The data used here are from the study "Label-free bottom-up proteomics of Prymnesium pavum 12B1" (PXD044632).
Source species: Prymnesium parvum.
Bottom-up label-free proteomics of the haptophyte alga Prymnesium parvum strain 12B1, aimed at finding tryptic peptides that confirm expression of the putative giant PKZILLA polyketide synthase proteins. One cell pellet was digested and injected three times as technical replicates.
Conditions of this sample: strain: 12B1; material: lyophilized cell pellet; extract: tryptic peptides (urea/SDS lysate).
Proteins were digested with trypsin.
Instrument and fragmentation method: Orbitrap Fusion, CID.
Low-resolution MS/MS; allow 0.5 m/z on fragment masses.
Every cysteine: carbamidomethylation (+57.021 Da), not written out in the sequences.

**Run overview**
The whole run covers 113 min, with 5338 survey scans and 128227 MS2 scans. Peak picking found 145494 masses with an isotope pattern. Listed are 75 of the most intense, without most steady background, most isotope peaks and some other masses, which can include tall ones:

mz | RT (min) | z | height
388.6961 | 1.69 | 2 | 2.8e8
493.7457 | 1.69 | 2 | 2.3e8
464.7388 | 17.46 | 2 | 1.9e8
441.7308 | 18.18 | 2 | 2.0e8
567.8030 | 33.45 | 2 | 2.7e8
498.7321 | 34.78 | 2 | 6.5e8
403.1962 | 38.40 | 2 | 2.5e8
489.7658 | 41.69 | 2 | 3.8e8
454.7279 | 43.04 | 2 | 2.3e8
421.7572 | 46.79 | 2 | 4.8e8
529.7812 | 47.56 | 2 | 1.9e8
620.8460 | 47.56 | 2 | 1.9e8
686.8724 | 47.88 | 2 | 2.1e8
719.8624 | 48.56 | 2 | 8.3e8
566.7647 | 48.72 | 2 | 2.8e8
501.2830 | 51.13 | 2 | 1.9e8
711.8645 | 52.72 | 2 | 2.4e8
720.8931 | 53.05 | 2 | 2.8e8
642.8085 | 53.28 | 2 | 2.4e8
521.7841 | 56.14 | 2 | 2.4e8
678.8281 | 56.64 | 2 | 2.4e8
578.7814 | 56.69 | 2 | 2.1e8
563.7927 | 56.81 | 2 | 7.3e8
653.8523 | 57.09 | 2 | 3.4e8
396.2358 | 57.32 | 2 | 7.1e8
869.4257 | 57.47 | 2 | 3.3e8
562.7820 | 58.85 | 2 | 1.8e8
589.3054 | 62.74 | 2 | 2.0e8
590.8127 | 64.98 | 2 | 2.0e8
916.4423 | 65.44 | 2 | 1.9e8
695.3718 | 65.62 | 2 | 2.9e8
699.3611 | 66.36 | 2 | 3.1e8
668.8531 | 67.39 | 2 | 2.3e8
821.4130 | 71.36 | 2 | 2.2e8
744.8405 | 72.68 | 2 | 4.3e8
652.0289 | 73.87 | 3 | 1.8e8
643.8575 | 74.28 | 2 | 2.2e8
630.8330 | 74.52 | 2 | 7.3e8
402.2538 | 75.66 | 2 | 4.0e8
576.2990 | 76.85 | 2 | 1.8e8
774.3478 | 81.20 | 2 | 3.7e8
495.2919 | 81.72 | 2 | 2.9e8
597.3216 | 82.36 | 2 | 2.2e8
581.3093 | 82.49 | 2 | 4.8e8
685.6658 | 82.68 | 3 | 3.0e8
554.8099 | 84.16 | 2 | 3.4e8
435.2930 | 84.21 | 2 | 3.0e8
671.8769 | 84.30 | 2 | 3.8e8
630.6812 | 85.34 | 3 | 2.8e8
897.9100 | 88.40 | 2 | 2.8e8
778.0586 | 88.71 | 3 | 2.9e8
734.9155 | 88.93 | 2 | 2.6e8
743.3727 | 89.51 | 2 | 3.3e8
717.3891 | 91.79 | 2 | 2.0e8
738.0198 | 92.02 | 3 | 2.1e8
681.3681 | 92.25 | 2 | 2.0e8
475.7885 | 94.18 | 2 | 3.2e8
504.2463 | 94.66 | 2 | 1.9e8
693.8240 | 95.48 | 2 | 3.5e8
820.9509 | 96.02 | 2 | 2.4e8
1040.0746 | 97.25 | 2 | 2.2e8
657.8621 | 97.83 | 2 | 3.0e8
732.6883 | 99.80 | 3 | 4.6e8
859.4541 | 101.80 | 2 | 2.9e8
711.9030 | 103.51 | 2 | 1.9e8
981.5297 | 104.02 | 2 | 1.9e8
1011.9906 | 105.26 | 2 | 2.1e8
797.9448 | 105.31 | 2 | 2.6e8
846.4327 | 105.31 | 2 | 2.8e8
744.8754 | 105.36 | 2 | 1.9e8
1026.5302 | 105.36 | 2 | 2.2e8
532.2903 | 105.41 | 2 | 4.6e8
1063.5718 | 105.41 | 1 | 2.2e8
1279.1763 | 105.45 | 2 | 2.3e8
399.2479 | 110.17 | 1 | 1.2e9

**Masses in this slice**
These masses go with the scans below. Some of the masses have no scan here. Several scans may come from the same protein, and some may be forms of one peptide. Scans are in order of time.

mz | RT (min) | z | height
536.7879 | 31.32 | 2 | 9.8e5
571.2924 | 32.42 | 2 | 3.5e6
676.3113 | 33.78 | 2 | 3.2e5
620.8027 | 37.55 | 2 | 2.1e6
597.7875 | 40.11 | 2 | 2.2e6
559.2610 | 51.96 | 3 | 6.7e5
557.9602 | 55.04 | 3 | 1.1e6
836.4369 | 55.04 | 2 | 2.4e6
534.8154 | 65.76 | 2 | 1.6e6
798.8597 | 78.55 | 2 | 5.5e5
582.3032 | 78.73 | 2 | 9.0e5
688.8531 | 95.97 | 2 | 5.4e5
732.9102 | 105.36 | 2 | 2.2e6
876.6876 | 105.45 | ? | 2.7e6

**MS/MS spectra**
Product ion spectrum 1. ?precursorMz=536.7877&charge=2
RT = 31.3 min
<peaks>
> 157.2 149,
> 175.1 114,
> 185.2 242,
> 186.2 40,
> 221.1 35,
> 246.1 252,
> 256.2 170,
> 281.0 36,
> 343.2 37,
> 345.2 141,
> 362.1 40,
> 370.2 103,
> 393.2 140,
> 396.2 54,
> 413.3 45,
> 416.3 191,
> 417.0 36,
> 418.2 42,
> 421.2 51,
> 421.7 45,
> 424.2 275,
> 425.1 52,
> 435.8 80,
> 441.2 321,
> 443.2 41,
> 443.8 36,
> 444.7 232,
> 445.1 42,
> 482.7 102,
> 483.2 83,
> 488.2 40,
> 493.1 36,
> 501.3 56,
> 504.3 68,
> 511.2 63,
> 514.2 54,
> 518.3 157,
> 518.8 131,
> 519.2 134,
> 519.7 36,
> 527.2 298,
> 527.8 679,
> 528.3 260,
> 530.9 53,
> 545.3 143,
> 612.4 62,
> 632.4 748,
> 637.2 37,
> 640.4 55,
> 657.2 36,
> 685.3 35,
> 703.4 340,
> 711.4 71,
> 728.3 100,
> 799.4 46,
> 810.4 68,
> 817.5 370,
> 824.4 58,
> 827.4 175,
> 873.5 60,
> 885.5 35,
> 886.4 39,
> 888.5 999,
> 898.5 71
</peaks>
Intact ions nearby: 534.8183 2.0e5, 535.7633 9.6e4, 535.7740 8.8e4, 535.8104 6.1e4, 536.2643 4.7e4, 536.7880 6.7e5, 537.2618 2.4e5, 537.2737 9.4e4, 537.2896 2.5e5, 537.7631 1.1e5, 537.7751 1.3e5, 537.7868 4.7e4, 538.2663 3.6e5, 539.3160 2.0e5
Ions assigned: 175.1 y1 | 246.1 y2 | 345.2 y3 | 416.3 y4 | 545.3 y5 | 632.4 y6 | 703.4 y7 | 817.5 y8 | 888.5 y9 | 444.7 y9++ | 501.3 y10++ | 185.2 b2 | 256.2 b3 | 370.2 b4 | 441.2 b5 | 728.3 b8 | 827.4 b9 | 898.5 b10 | 685.3 y7-H2O | 435.8 y9-H2O++ | 424.2 b5-NH3 | 511.2 b6-NH3 | 711.4 b8-NH3 | 810.4 b9-NH3 | 157.2 a2 | 413.3 a5 | 527.8 precursor-H2O++ | 425.1 b5-NH3 isotope
Candidate sequences:
- AIANASEAVAR (0.99)
From: Kinesin motor domain-containing protein (AB1Y20_011927, A0AB34IPV4)

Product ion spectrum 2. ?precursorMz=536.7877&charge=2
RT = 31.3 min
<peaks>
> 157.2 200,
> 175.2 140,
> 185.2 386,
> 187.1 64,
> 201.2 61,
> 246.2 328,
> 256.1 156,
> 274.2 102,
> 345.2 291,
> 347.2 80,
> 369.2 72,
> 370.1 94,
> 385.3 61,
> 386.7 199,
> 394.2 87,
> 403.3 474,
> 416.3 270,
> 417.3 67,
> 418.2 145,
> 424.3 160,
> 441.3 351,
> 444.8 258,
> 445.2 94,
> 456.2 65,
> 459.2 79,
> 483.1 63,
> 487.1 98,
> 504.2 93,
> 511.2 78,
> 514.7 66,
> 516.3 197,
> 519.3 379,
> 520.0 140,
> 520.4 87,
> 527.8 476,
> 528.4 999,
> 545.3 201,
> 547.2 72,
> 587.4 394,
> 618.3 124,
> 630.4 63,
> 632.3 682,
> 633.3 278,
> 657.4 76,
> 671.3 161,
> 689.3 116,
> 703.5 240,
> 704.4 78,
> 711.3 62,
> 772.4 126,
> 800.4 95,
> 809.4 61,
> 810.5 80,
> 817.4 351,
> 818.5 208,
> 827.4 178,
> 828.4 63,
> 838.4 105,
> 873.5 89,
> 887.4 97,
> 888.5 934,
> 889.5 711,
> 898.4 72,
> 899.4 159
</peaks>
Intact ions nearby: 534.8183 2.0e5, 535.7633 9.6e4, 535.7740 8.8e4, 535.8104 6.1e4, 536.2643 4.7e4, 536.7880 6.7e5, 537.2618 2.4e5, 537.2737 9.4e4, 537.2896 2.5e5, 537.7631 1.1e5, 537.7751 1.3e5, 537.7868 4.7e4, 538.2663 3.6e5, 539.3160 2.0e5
The same precursor as scan 1 and at about the same time. Recurring here: that scan's y3, y4, y5, y6, y7, y8, y9 and y9++.
Ions assigned: 175.2 y1 | 246.2 y2 | 345.2 y3 | 416.3 y4 | 545.3 y5 | 632.3 y6 | 703.5 y7 | 817.4 y8 | 888.5 y9 | 444.8 y9++ | 185.2 b2 | 256.1 b3 | 370.1 b4 | 441.3 b5 | 657.4 b7 | 827.4 b9 | 898.4 b10 | 800.4 y8-NH3 | 424.3 b5-NH3 | 511.2 b6-NH3 | 711.3 b8-NH3 | 809.4 b9-H2O | 810.5 b9-NH3 | 157.2 a2 | 527.8 precursor-H2O++ | 417.3 y4 isotope | 633.3 y6 isotope | 704.4 y7 isotope | 818.5 y8 isotope | 828.4 b9 isotope
Candidate sequences:
- AIANASEAVAR (0.99)
From: Kinesin motor domain-containing protein (AB1Y20_011927, A0AB34IPV4)

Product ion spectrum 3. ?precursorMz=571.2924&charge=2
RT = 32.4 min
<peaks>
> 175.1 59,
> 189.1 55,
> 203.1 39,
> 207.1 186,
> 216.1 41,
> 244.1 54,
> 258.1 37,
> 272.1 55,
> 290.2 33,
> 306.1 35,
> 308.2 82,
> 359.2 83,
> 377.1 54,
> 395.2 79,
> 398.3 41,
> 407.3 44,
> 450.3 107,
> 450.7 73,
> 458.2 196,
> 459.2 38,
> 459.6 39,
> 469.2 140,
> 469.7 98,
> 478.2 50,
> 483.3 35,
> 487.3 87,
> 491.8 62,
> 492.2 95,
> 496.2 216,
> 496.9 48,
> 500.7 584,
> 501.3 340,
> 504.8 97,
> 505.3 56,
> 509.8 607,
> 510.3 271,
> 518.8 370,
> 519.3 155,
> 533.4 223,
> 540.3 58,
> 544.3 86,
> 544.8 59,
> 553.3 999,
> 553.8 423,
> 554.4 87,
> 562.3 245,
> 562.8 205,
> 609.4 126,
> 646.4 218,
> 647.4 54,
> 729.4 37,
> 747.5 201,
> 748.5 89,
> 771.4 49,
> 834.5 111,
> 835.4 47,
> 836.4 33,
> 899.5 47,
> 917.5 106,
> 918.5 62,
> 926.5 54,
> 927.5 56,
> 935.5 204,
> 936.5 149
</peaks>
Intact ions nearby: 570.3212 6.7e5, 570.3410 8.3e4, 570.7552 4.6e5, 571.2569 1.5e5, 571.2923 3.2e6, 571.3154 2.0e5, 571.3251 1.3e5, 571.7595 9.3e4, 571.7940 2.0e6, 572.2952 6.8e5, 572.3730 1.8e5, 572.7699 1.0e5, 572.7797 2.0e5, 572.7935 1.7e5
Ions assigned: 207.1 y2 | 308.2 y3 | 395.2 y4 | 496.2 y5 | 609.4 y6 | 487.3 y10++ | 306.1 b3 | 533.4 b6 | 646.4 b7 | 747.5 b8 | 834.5 b9 | 935.5 b10 | 518.8 b11++ | 189.1 y2-H2O | 290.2 y3-H2O | 359.2 b4-H2O | 729.4 b8-H2O | 917.5 b10-H2O | 505.3 a6 | 562.3 precursor-H2O++ | 647.4 b7 isotope | 748.5 b8 isotope | 835.4 b9 isotope | 918.5 b10-H2O isotope | 936.5 b10 isotope
Candidate sequences:
- APHAGVLTSTTS (0.99)
From: CRAL-TRIO domain-containing protein (AB1Y20_021017, A0AB34JK87)

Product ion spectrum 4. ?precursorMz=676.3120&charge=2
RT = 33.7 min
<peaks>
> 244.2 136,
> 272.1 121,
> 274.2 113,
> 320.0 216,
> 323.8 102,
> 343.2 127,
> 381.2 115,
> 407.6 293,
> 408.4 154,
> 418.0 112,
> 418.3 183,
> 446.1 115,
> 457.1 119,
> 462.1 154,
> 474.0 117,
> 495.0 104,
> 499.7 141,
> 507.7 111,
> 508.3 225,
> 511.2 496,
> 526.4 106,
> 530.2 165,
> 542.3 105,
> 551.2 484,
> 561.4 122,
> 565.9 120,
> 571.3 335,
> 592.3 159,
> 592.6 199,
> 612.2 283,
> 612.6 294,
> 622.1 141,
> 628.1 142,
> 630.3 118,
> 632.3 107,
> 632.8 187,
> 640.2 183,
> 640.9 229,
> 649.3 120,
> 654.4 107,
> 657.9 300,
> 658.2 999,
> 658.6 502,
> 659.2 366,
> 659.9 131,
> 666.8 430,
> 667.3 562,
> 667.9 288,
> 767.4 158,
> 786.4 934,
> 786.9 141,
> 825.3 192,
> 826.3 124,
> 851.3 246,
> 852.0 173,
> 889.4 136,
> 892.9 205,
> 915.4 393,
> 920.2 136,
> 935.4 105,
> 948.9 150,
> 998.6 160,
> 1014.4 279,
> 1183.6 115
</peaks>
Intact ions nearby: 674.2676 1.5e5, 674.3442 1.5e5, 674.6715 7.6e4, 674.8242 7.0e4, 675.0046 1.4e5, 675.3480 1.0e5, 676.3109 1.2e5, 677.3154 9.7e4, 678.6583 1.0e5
Ions assigned: 343.2 y3 | 457.1 y4 | 571.3 y5 | 658.2 y6 | 786.4 y8 | 915.4 y9 | 1014.4 y10 | 551.2 y11++ | 632.8 y12++ | 320.0 b3-H2O | 667.3 precursor-H2O++
Candidate sequences:
- SYSVEGASNNPAR (0.99)
From: a variant or close relative of Kinesin motor domain-containing protein (AB1Y20_011927, A0AB34IPV4)

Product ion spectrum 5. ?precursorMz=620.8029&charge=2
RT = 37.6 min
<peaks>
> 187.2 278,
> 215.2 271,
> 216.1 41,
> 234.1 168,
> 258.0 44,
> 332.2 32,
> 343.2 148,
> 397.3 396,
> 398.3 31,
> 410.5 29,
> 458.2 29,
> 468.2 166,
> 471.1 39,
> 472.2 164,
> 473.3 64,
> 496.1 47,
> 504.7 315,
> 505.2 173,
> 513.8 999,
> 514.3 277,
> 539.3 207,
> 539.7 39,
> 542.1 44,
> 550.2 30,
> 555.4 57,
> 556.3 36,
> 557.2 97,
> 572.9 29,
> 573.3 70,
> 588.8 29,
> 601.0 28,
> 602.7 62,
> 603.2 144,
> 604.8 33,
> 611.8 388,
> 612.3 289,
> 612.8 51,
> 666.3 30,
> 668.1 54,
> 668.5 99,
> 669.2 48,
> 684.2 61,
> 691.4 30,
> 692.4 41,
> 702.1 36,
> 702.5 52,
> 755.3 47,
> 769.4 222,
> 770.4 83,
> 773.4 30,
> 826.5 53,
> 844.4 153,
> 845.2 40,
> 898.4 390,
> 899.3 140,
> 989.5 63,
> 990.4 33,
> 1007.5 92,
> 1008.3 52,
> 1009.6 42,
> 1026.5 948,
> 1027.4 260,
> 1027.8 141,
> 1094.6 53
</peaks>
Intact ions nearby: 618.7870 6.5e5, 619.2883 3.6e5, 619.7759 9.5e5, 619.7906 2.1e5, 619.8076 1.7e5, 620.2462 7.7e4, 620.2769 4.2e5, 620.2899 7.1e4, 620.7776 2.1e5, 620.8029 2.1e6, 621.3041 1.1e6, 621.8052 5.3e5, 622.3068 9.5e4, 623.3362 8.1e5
Ions assigned: 234.1 y2 | 397.3 y3 | 468.2 y4 | 539.3 y5 | 769.4 y7 | 898.4 y8 | 1026.5 y9 | 513.8 y9++ | 215.2 b2 | 343.2 b3 | 472.2 b4 | 573.3 b5 | 773.4 b7 | 844.4 b8 | 1007.5 b9 | 1094.6 b10 | 504.7 y9-H2O++ | 555.4 b5-H2O | 755.3 b7-H2O | 826.5 b8-H2O | 989.5 b9-H2O | 187.2 a2 | 611.8 precursor-H2O++ | 398.3 y3 isotope | 473.3 b4 isotope | 770.4 y7 isotope | 845.2 b8 isotope | 899.3 y8 isotope | 1008.3 b9 isotope | 1027.4 y9 isotope
Candidate sequences:
- TIQETEAAYSK (0.99)
From: Sjoegren syndrome nuclear autoantigen 1 (AB1Y20_004359, A0AB34IYM5)

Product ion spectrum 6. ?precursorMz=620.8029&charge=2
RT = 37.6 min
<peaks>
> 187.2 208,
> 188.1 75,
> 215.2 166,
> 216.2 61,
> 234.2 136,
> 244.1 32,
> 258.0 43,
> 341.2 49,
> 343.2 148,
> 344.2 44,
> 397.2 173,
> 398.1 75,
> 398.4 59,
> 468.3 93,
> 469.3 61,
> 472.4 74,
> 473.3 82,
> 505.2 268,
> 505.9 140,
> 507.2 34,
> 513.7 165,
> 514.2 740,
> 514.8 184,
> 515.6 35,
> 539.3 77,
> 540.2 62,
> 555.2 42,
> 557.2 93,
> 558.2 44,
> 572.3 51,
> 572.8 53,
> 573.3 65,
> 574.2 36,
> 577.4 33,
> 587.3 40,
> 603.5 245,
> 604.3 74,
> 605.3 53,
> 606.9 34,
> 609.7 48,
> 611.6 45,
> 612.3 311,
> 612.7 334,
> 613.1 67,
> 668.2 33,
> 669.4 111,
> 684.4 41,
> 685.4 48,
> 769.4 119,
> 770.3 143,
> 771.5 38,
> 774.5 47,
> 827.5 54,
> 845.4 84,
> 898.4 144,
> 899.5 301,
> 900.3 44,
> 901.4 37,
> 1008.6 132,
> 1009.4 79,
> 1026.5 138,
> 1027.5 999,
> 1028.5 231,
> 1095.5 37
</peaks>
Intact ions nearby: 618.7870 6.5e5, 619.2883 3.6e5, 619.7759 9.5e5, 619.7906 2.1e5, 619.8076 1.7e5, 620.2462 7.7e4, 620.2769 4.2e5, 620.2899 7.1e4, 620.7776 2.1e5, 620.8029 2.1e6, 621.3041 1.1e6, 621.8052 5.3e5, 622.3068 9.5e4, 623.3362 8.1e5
Same precursor as scan 5 and at about the same time. Shared peaks include scan 5's y2, y3, y4, y5, y7, y8, y9 and y9++.
Ions assigned: 234.2 y2 | 397.2 y3 | 468.3 y4 | 539.3 y5 | 769.4 y7 | 898.4 y8 | 1026.5 y9 | 514.2 y9++ | 215.2 b2 | 343.2 b3 | 472.4 b4 | 573.3 b5 | 1008.6 y9-H2O | 555.2 b5-H2O | 684.4 b6-H2O | 685.4 b6-NH3 | 827.5 b8-NH3 | 187.2 a2 | 612.7 precursor-NH3++
Candidate sequences:
- TIQETEAAYSK (0.99)
From: Sjoegren syndrome nuclear autoantigen 1 (AB1Y20_004359, A0AB34IYM5)

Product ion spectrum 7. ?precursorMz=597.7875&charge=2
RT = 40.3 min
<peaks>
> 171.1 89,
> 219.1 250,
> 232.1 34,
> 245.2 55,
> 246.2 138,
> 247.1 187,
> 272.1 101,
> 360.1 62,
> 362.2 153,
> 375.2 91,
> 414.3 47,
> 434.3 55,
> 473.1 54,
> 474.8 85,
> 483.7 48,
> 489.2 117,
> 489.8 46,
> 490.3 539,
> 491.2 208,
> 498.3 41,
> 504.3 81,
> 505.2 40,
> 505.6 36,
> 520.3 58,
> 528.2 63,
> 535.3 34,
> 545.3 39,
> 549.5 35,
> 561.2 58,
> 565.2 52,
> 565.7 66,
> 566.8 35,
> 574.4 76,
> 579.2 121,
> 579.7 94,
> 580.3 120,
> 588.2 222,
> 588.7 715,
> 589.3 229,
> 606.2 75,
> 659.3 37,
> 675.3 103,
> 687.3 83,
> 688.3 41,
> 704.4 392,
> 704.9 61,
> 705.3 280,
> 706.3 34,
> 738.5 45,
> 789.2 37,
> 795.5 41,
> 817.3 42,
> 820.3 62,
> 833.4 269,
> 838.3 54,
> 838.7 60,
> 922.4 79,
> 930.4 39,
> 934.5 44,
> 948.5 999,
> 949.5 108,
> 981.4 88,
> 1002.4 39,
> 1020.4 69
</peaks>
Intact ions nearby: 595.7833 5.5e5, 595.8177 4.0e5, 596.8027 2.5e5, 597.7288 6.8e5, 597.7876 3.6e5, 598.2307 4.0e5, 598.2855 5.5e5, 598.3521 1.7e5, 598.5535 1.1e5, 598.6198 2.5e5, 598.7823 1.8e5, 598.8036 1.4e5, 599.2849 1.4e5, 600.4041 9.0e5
Ions assigned: 232.1 y2 | 360.1 y3 | 489.2 y4 | 588.2 y5 | 675.3 y6 | 838.3 y7 | 483.7 y8++ | 520.3 b4 | 1020.4 b9 | 820.3 y7-H2O | 474.8 y8-H2O++ | 817.3 b7-H2O | 1002.4 b9-H2O | 579.2 a5 | 588.7 precursor-H2O++
Candidate sequences:
- LDQYSVEQGR (0.99)
From: CRAL-TRIO domain-containing protein (AB1Y20_021017, A0AB34JK87)

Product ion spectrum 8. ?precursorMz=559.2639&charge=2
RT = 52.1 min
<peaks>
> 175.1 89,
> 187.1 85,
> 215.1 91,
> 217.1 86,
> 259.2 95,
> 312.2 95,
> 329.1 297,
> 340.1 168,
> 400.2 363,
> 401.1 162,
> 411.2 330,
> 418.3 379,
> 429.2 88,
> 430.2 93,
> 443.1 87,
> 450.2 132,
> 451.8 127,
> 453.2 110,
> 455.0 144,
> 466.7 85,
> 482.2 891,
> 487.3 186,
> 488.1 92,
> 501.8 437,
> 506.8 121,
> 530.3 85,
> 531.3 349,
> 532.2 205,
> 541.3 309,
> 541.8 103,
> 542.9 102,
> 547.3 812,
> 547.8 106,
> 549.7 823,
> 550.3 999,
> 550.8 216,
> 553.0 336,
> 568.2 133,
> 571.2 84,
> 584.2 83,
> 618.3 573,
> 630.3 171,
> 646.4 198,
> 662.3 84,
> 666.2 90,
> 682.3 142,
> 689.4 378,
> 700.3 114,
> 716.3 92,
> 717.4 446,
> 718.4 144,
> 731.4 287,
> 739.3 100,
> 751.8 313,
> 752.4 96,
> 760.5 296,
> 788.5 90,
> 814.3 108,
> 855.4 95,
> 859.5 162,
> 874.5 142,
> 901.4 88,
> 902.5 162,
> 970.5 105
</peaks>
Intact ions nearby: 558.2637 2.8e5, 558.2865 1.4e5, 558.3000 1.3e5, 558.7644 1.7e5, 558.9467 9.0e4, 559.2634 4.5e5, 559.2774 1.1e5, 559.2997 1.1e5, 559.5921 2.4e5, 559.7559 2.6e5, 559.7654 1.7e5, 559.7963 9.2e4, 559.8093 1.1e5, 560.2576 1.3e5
Ions assigned: 175.1 y1 | 418.3 y3 | 547.3 y4 | 618.3 y5 | 689.4 y6 | 760.5 y7 | 859.5 y8 | 259.2 b2 | 429.2 b4 | 571.2 b6 | 700.3 b7 | 400.2 y3-H2O | 530.3 y4-NH3 | 970.5 y9-H2O | 340.1 b3-H2O | 411.2 b4-H2O | 682.3 b7-H2O | 739.3 b8-H2O | 550.3 precursor-H2O++
Candidate sequences:
- EEVAAAEGWR (0.98)
From: histidinol-phosphatase (AB1Y20_014345, A0AB34IEY0)

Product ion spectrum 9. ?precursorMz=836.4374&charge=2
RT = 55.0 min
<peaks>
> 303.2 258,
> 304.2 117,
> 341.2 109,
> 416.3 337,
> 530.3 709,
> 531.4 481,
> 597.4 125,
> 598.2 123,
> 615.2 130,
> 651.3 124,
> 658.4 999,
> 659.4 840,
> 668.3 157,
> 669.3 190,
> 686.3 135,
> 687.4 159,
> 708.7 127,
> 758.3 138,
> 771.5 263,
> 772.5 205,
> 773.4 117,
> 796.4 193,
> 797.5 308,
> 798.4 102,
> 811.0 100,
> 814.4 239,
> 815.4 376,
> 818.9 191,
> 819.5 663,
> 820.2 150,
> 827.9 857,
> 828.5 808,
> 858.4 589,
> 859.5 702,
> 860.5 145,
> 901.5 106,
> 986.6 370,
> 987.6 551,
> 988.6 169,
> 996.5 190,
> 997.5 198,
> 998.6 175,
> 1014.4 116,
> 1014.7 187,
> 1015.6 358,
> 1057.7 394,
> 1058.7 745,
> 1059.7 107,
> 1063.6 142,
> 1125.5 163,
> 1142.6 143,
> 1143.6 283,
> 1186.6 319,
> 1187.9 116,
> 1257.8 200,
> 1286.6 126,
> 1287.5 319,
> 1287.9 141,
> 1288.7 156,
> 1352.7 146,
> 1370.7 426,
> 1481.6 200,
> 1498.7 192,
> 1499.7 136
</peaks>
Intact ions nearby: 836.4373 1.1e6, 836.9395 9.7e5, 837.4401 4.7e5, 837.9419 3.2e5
Ions assigned: 303.2 y2 | 416.3 y3 | 530.3 y4 | 658.4 y5 | 771.5 y6 | 858.4 y7 | 986.6 y8 | 1057.7 y9 | 1286.6 y11 | 615.2 b6 | 686.3 b7 | 814.4 b8 | 901.5 b9 | 1014.7 b10 | 1142.6 b11 | 597.4 b6-H2O | 668.3 b7-H2O | 669.3 b7-NH3 | 796.4 b8-H2O | 996.5 b10-H2O | 997.5 b10-NH3 | 1125.5 b11-NH3 | 1352.7 b13-NH3 | 827.9 precursor-H2O++
Candidate sequences:
- GTVQTQAQSIQNLQR (0.99)
From: CRAL-TRIO domain-containing protein (AB1Y20_021017, A0AB34JK87)

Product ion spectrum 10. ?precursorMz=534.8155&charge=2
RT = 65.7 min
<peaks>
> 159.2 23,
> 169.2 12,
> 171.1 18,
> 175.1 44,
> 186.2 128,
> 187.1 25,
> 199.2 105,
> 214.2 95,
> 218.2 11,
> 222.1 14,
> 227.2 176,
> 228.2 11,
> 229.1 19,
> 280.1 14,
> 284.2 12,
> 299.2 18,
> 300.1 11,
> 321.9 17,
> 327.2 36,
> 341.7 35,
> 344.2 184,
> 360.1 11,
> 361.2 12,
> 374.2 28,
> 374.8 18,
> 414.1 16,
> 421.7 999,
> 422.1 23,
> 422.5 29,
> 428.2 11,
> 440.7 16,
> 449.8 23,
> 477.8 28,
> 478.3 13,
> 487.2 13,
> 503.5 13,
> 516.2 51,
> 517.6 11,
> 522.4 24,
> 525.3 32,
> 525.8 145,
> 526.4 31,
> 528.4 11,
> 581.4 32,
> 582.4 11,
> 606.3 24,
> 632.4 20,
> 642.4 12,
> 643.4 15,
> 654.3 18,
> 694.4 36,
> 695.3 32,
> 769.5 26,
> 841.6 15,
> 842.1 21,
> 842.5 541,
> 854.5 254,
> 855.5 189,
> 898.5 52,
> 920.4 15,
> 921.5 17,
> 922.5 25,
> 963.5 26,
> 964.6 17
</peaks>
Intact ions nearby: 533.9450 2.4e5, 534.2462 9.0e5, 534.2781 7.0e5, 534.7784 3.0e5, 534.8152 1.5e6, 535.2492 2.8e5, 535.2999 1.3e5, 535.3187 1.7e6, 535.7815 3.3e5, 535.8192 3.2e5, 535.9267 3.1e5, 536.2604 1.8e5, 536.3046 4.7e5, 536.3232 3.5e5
Ions assigned: 374.2 y3 | 632.4 y5 | 842.5 y7 | 421.7 y7++ | 227.2 b2 | 922.5 b8 | 199.2 a2 | 525.8 precursor-H2O++
Candidate sequences:
- ILPLEEVQK (0.80)
From: Uncharacterized protein (AB1Y20_009330, A0AB34K1U7), if the peptide is right

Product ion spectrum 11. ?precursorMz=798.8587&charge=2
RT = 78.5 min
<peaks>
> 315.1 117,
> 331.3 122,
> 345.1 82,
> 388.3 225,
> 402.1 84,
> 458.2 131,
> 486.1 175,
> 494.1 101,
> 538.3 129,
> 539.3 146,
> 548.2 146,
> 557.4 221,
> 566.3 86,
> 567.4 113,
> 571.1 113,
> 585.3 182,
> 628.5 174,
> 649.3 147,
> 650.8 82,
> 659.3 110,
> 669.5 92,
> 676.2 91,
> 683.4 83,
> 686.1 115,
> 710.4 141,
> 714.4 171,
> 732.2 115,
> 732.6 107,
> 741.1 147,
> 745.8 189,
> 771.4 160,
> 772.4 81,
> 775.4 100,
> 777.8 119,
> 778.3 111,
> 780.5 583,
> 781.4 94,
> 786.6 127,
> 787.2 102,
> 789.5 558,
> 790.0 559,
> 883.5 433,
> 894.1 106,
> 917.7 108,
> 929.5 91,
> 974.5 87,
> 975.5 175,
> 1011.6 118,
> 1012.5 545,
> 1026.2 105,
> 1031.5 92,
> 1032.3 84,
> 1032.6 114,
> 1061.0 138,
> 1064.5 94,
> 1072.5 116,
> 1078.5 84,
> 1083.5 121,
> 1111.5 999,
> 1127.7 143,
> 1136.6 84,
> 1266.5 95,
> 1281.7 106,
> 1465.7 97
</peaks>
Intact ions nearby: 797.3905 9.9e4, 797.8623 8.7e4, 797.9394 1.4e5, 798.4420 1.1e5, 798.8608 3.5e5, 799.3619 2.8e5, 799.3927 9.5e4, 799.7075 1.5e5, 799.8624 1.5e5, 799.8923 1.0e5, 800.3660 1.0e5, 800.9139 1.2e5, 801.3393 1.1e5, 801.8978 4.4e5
Ions assigned: 331.3 y3 | 388.3 y4 | 548.2 y5 | 649.3 y6 | 883.5 y8 | 1012.5 y9 | 1111.5 y10 | 1281.7 y12 | 486.1 b5 | 585.3 b6 | 714.4 b7 | 1266.5 b12 | 778.3 y7-H2O | 567.4 b6-H2O | 1031.5 b10-H2O | 345.1 a4 | 458.2 a5 | 790.0 precursor-H2O++
Candidate sequences:
- GEEGIVESFTCGPSK (0.99)
From: Thioredoxin domain-containing protein (AB1Y20_016309, A0AB34IG10)

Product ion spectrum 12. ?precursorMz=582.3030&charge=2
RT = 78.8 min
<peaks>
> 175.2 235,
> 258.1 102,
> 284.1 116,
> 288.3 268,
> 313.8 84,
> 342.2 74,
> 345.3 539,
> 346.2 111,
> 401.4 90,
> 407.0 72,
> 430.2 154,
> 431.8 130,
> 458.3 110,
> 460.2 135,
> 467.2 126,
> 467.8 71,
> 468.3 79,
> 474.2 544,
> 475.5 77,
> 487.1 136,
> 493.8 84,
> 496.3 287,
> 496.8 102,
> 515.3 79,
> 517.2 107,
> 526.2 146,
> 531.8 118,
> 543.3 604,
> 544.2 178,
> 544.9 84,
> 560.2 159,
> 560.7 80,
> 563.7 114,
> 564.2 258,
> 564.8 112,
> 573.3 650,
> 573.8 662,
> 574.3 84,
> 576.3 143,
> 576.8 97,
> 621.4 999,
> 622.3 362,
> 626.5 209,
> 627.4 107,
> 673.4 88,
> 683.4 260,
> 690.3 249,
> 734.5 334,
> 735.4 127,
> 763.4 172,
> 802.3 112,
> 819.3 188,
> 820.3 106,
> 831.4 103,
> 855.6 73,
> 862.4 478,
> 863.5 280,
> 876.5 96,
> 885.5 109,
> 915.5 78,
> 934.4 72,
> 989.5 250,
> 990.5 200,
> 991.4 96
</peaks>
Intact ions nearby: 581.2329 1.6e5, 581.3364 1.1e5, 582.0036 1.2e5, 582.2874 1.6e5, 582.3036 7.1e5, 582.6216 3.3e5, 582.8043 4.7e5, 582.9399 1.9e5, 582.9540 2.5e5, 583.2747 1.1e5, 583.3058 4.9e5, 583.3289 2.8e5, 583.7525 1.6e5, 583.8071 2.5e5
Ions assigned: 175.2 y1 | 288.3 y2 | 345.3 y3 | 474.2 y4 | 621.4 y5 | 734.5 y6 | 862.4 y7 | 431.8 y7++ | 496.3 y8++ | 430.2 b4 | 543.3 b5 | 690.3 b6 | 819.3 b7 | 876.5 b8 | 989.5 b9 | 284.1 b3-H2O | 526.2 b5-NH3 | 673.4 b6-NH3 | 802.3 b7-NH3 | 515.3 a5 | 573.8 precursor-H2O++ | 544.2 b5 isotope | 622.3 y5 isotope | 735.4 y6 isotope | 820.3 b7 isotope | 863.5 y7 isotope | 990.5 b9 isotope
Candidate sequences:
- ATEQLFEGLR (0.99)
From: Kinesin motor domain-containing protein (AB1Y20_011927, A0AB34IPV4)

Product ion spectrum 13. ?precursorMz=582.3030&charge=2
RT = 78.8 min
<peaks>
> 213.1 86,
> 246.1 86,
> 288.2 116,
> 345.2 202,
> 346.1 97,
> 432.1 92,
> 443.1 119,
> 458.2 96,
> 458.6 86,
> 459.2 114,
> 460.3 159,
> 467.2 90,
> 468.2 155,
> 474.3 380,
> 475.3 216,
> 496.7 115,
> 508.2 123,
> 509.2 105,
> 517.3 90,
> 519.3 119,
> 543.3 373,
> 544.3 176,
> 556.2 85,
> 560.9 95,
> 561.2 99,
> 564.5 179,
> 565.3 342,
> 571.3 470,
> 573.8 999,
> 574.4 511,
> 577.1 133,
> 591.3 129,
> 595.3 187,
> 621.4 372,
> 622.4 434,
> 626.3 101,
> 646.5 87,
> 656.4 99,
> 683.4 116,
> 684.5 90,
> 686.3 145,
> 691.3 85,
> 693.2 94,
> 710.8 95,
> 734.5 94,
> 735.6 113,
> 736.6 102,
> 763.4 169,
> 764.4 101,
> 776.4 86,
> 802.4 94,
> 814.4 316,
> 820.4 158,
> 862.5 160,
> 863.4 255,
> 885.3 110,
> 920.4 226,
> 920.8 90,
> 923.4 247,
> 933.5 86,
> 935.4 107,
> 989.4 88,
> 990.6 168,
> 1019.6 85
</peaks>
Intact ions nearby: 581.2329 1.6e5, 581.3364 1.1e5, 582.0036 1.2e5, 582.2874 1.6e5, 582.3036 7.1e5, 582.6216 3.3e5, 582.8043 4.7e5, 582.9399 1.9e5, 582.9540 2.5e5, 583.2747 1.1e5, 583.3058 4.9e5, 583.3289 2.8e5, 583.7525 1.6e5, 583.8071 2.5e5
Same precursor as scan 12 and at about the same time. Shared peaks include scan 12's b5, b9, y2, y3, y4, y5, y6 and y7.
Ions assigned: 288.2 y2 | 345.2 y3 | 474.3 y4 | 621.4 y5 | 734.5 y6 | 862.5 y7 | 543.3 b5 | 989.4 b9 | 802.4 b7-NH3 | 544.3 b5 isotope
Candidate sequences:
- ATEQLFEGLR (0.99)
From: Kinesin motor domain-containing protein (AB1Y20_011927, A0AB34IPV4)

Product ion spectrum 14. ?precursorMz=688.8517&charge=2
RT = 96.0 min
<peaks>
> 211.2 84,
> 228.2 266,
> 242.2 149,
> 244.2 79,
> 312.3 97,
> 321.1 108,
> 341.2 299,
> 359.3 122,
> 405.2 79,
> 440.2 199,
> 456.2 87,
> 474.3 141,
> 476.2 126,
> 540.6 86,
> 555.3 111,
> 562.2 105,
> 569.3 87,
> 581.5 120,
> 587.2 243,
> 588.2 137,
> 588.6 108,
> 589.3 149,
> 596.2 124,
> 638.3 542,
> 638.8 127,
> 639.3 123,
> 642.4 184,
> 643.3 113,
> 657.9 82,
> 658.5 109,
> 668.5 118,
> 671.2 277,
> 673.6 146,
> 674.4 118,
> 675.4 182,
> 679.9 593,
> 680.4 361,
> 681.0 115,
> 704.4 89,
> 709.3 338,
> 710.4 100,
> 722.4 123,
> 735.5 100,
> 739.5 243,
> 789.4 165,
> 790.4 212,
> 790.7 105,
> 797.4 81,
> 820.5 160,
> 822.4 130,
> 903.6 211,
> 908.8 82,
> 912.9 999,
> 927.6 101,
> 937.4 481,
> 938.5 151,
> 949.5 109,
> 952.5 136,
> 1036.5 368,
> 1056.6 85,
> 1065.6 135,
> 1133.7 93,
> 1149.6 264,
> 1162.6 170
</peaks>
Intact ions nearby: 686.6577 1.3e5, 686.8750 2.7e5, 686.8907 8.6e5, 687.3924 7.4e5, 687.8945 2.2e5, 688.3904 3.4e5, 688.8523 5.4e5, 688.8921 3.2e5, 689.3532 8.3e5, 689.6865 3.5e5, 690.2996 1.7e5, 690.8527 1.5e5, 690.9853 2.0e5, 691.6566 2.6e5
Ions assigned: 321.1 y3 | 638.3 y6 | 709.3 y7 | 822.4 y8 | 937.4 y9 | 1036.5 y10 | 1149.6 y11 | 228.2 b2 | 341.2 b3 | 440.2 b4 | 555.3 b5 | 668.5 b6 | 739.5 b7 | 927.6 b9 | 1056.6 b10 | 722.4 b7-NH3 | 679.9 precursor-H2O++ | 710.4 y7 isotope | 938.5 y9 isotope
Candidate sequences:
- LNLVDLAGMESSK (0.99)
From: Kinesin motor domain-containing protein (AB1Y20_011927, A0AB34IPV4)

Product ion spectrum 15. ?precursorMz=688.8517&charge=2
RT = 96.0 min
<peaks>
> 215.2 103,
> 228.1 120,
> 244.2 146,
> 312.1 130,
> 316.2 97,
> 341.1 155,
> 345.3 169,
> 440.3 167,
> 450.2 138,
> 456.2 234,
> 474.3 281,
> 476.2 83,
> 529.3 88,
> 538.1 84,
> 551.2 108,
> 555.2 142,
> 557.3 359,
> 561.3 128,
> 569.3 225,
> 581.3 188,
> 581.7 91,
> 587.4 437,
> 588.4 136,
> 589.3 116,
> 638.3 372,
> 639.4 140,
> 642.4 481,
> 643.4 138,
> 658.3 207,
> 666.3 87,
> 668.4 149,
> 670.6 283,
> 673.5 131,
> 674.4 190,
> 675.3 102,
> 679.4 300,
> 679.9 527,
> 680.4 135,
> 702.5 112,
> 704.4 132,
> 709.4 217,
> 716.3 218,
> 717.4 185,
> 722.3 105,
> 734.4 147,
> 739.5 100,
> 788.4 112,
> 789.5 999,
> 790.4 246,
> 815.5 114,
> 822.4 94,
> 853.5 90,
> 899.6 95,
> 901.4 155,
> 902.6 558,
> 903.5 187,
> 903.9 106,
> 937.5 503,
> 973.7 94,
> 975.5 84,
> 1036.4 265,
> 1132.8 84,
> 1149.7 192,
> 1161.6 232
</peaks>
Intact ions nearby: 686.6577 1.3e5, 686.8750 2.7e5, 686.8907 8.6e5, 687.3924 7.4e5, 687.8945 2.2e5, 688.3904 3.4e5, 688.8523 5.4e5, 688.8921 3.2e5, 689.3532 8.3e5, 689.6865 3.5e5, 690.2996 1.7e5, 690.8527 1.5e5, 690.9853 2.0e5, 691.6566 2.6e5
Same precursor as scan 14 and at about the same time. The peaks in common include that scan's b6, b7, y6, y7, y8, y9, y10 and y11.
Ions assigned: 450.2 y4 | 581.3 y5 | 638.3 y6 | 709.4 y7 | 822.4 y8 | 937.5 y9 | 1036.4 y10 | 1149.7 y11 | 228.1 b2 | 341.1 b3 | 440.3 b4 | 555.2 b5 | 668.4 b6 | 739.5 b7 | 679.9 precursor-H2O++ | 639.4 y6 isotope
Candidate sequences:
- LNLVDLAGMESSK (0.99)
From: Kinesin motor domain-containing protein (AB1Y20_011927, A0AB34IPV4)

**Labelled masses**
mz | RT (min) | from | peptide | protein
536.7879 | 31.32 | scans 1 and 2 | AIANASEAVAR | Kinesin motor domain-containing protein (A0AB34IPV4)
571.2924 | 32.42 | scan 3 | APHAGVLTSTTS | CRAL-TRIO domain-containing protein (A0AB34JK87)
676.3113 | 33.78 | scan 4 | SYSVEGASNNPAR | a variant or close relative of Kinesin motor domain-containing protein (A0AB34IPV4)
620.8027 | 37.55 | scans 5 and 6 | TIQETEAAYSK | Sjoegren syndrome nuclear autoantigen 1 (A0AB34IYM5)
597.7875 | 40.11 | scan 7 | LDQYSVEQGR | CRAL-TRIO domain-containing protein (A0AB34JK87)
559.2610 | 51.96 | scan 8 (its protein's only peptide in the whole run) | EEVAAAEGWR | histidinol-phosphatase (A0AB34IEY0) (rests on one peptide)
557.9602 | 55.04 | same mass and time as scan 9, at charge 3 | GTVQTQAQSIQNLQR | CRAL-TRIO domain-containing protein (A0AB34JK87)
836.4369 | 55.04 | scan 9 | GTVQTQAQSIQNLQR | CRAL-TRIO domain-containing protein (A0AB34JK87)
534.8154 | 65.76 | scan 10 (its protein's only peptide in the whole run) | ILPLEEVQK (uncertain) | Uncharacterized protein (A0AB34K1U7), if the peptide is right (rests on one peptide)
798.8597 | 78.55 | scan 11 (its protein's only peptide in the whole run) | GEEGIVESFTCGPSK | Thioredoxin domain-containing protein (A0AB34IG10) (rests on one peptide)
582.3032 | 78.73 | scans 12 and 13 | ATEQLFEGLR | Kinesin motor domain-containing protein (A0AB34IPV4)
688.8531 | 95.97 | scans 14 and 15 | LNLVDLAGMESSK | Kinesin motor domain-containing protein (A0AB34IPV4)
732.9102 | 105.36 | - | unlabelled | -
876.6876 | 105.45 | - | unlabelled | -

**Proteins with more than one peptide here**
- Scans 1, 2, 4, 12, 13, 14 and 15: 4 peptides of Kinesin motor domain-containing protein (AB1Y20_011927, A0AB34IPV4) or of its close relatives.
- Scans 3, 7 and 9: 3 peptides of CRAL-TRIO domain-containing protein (AB1Y20_021017, A0AB34JK87). These scans cover residues 39-53, 303-312 and 418-429 of its 429 residues.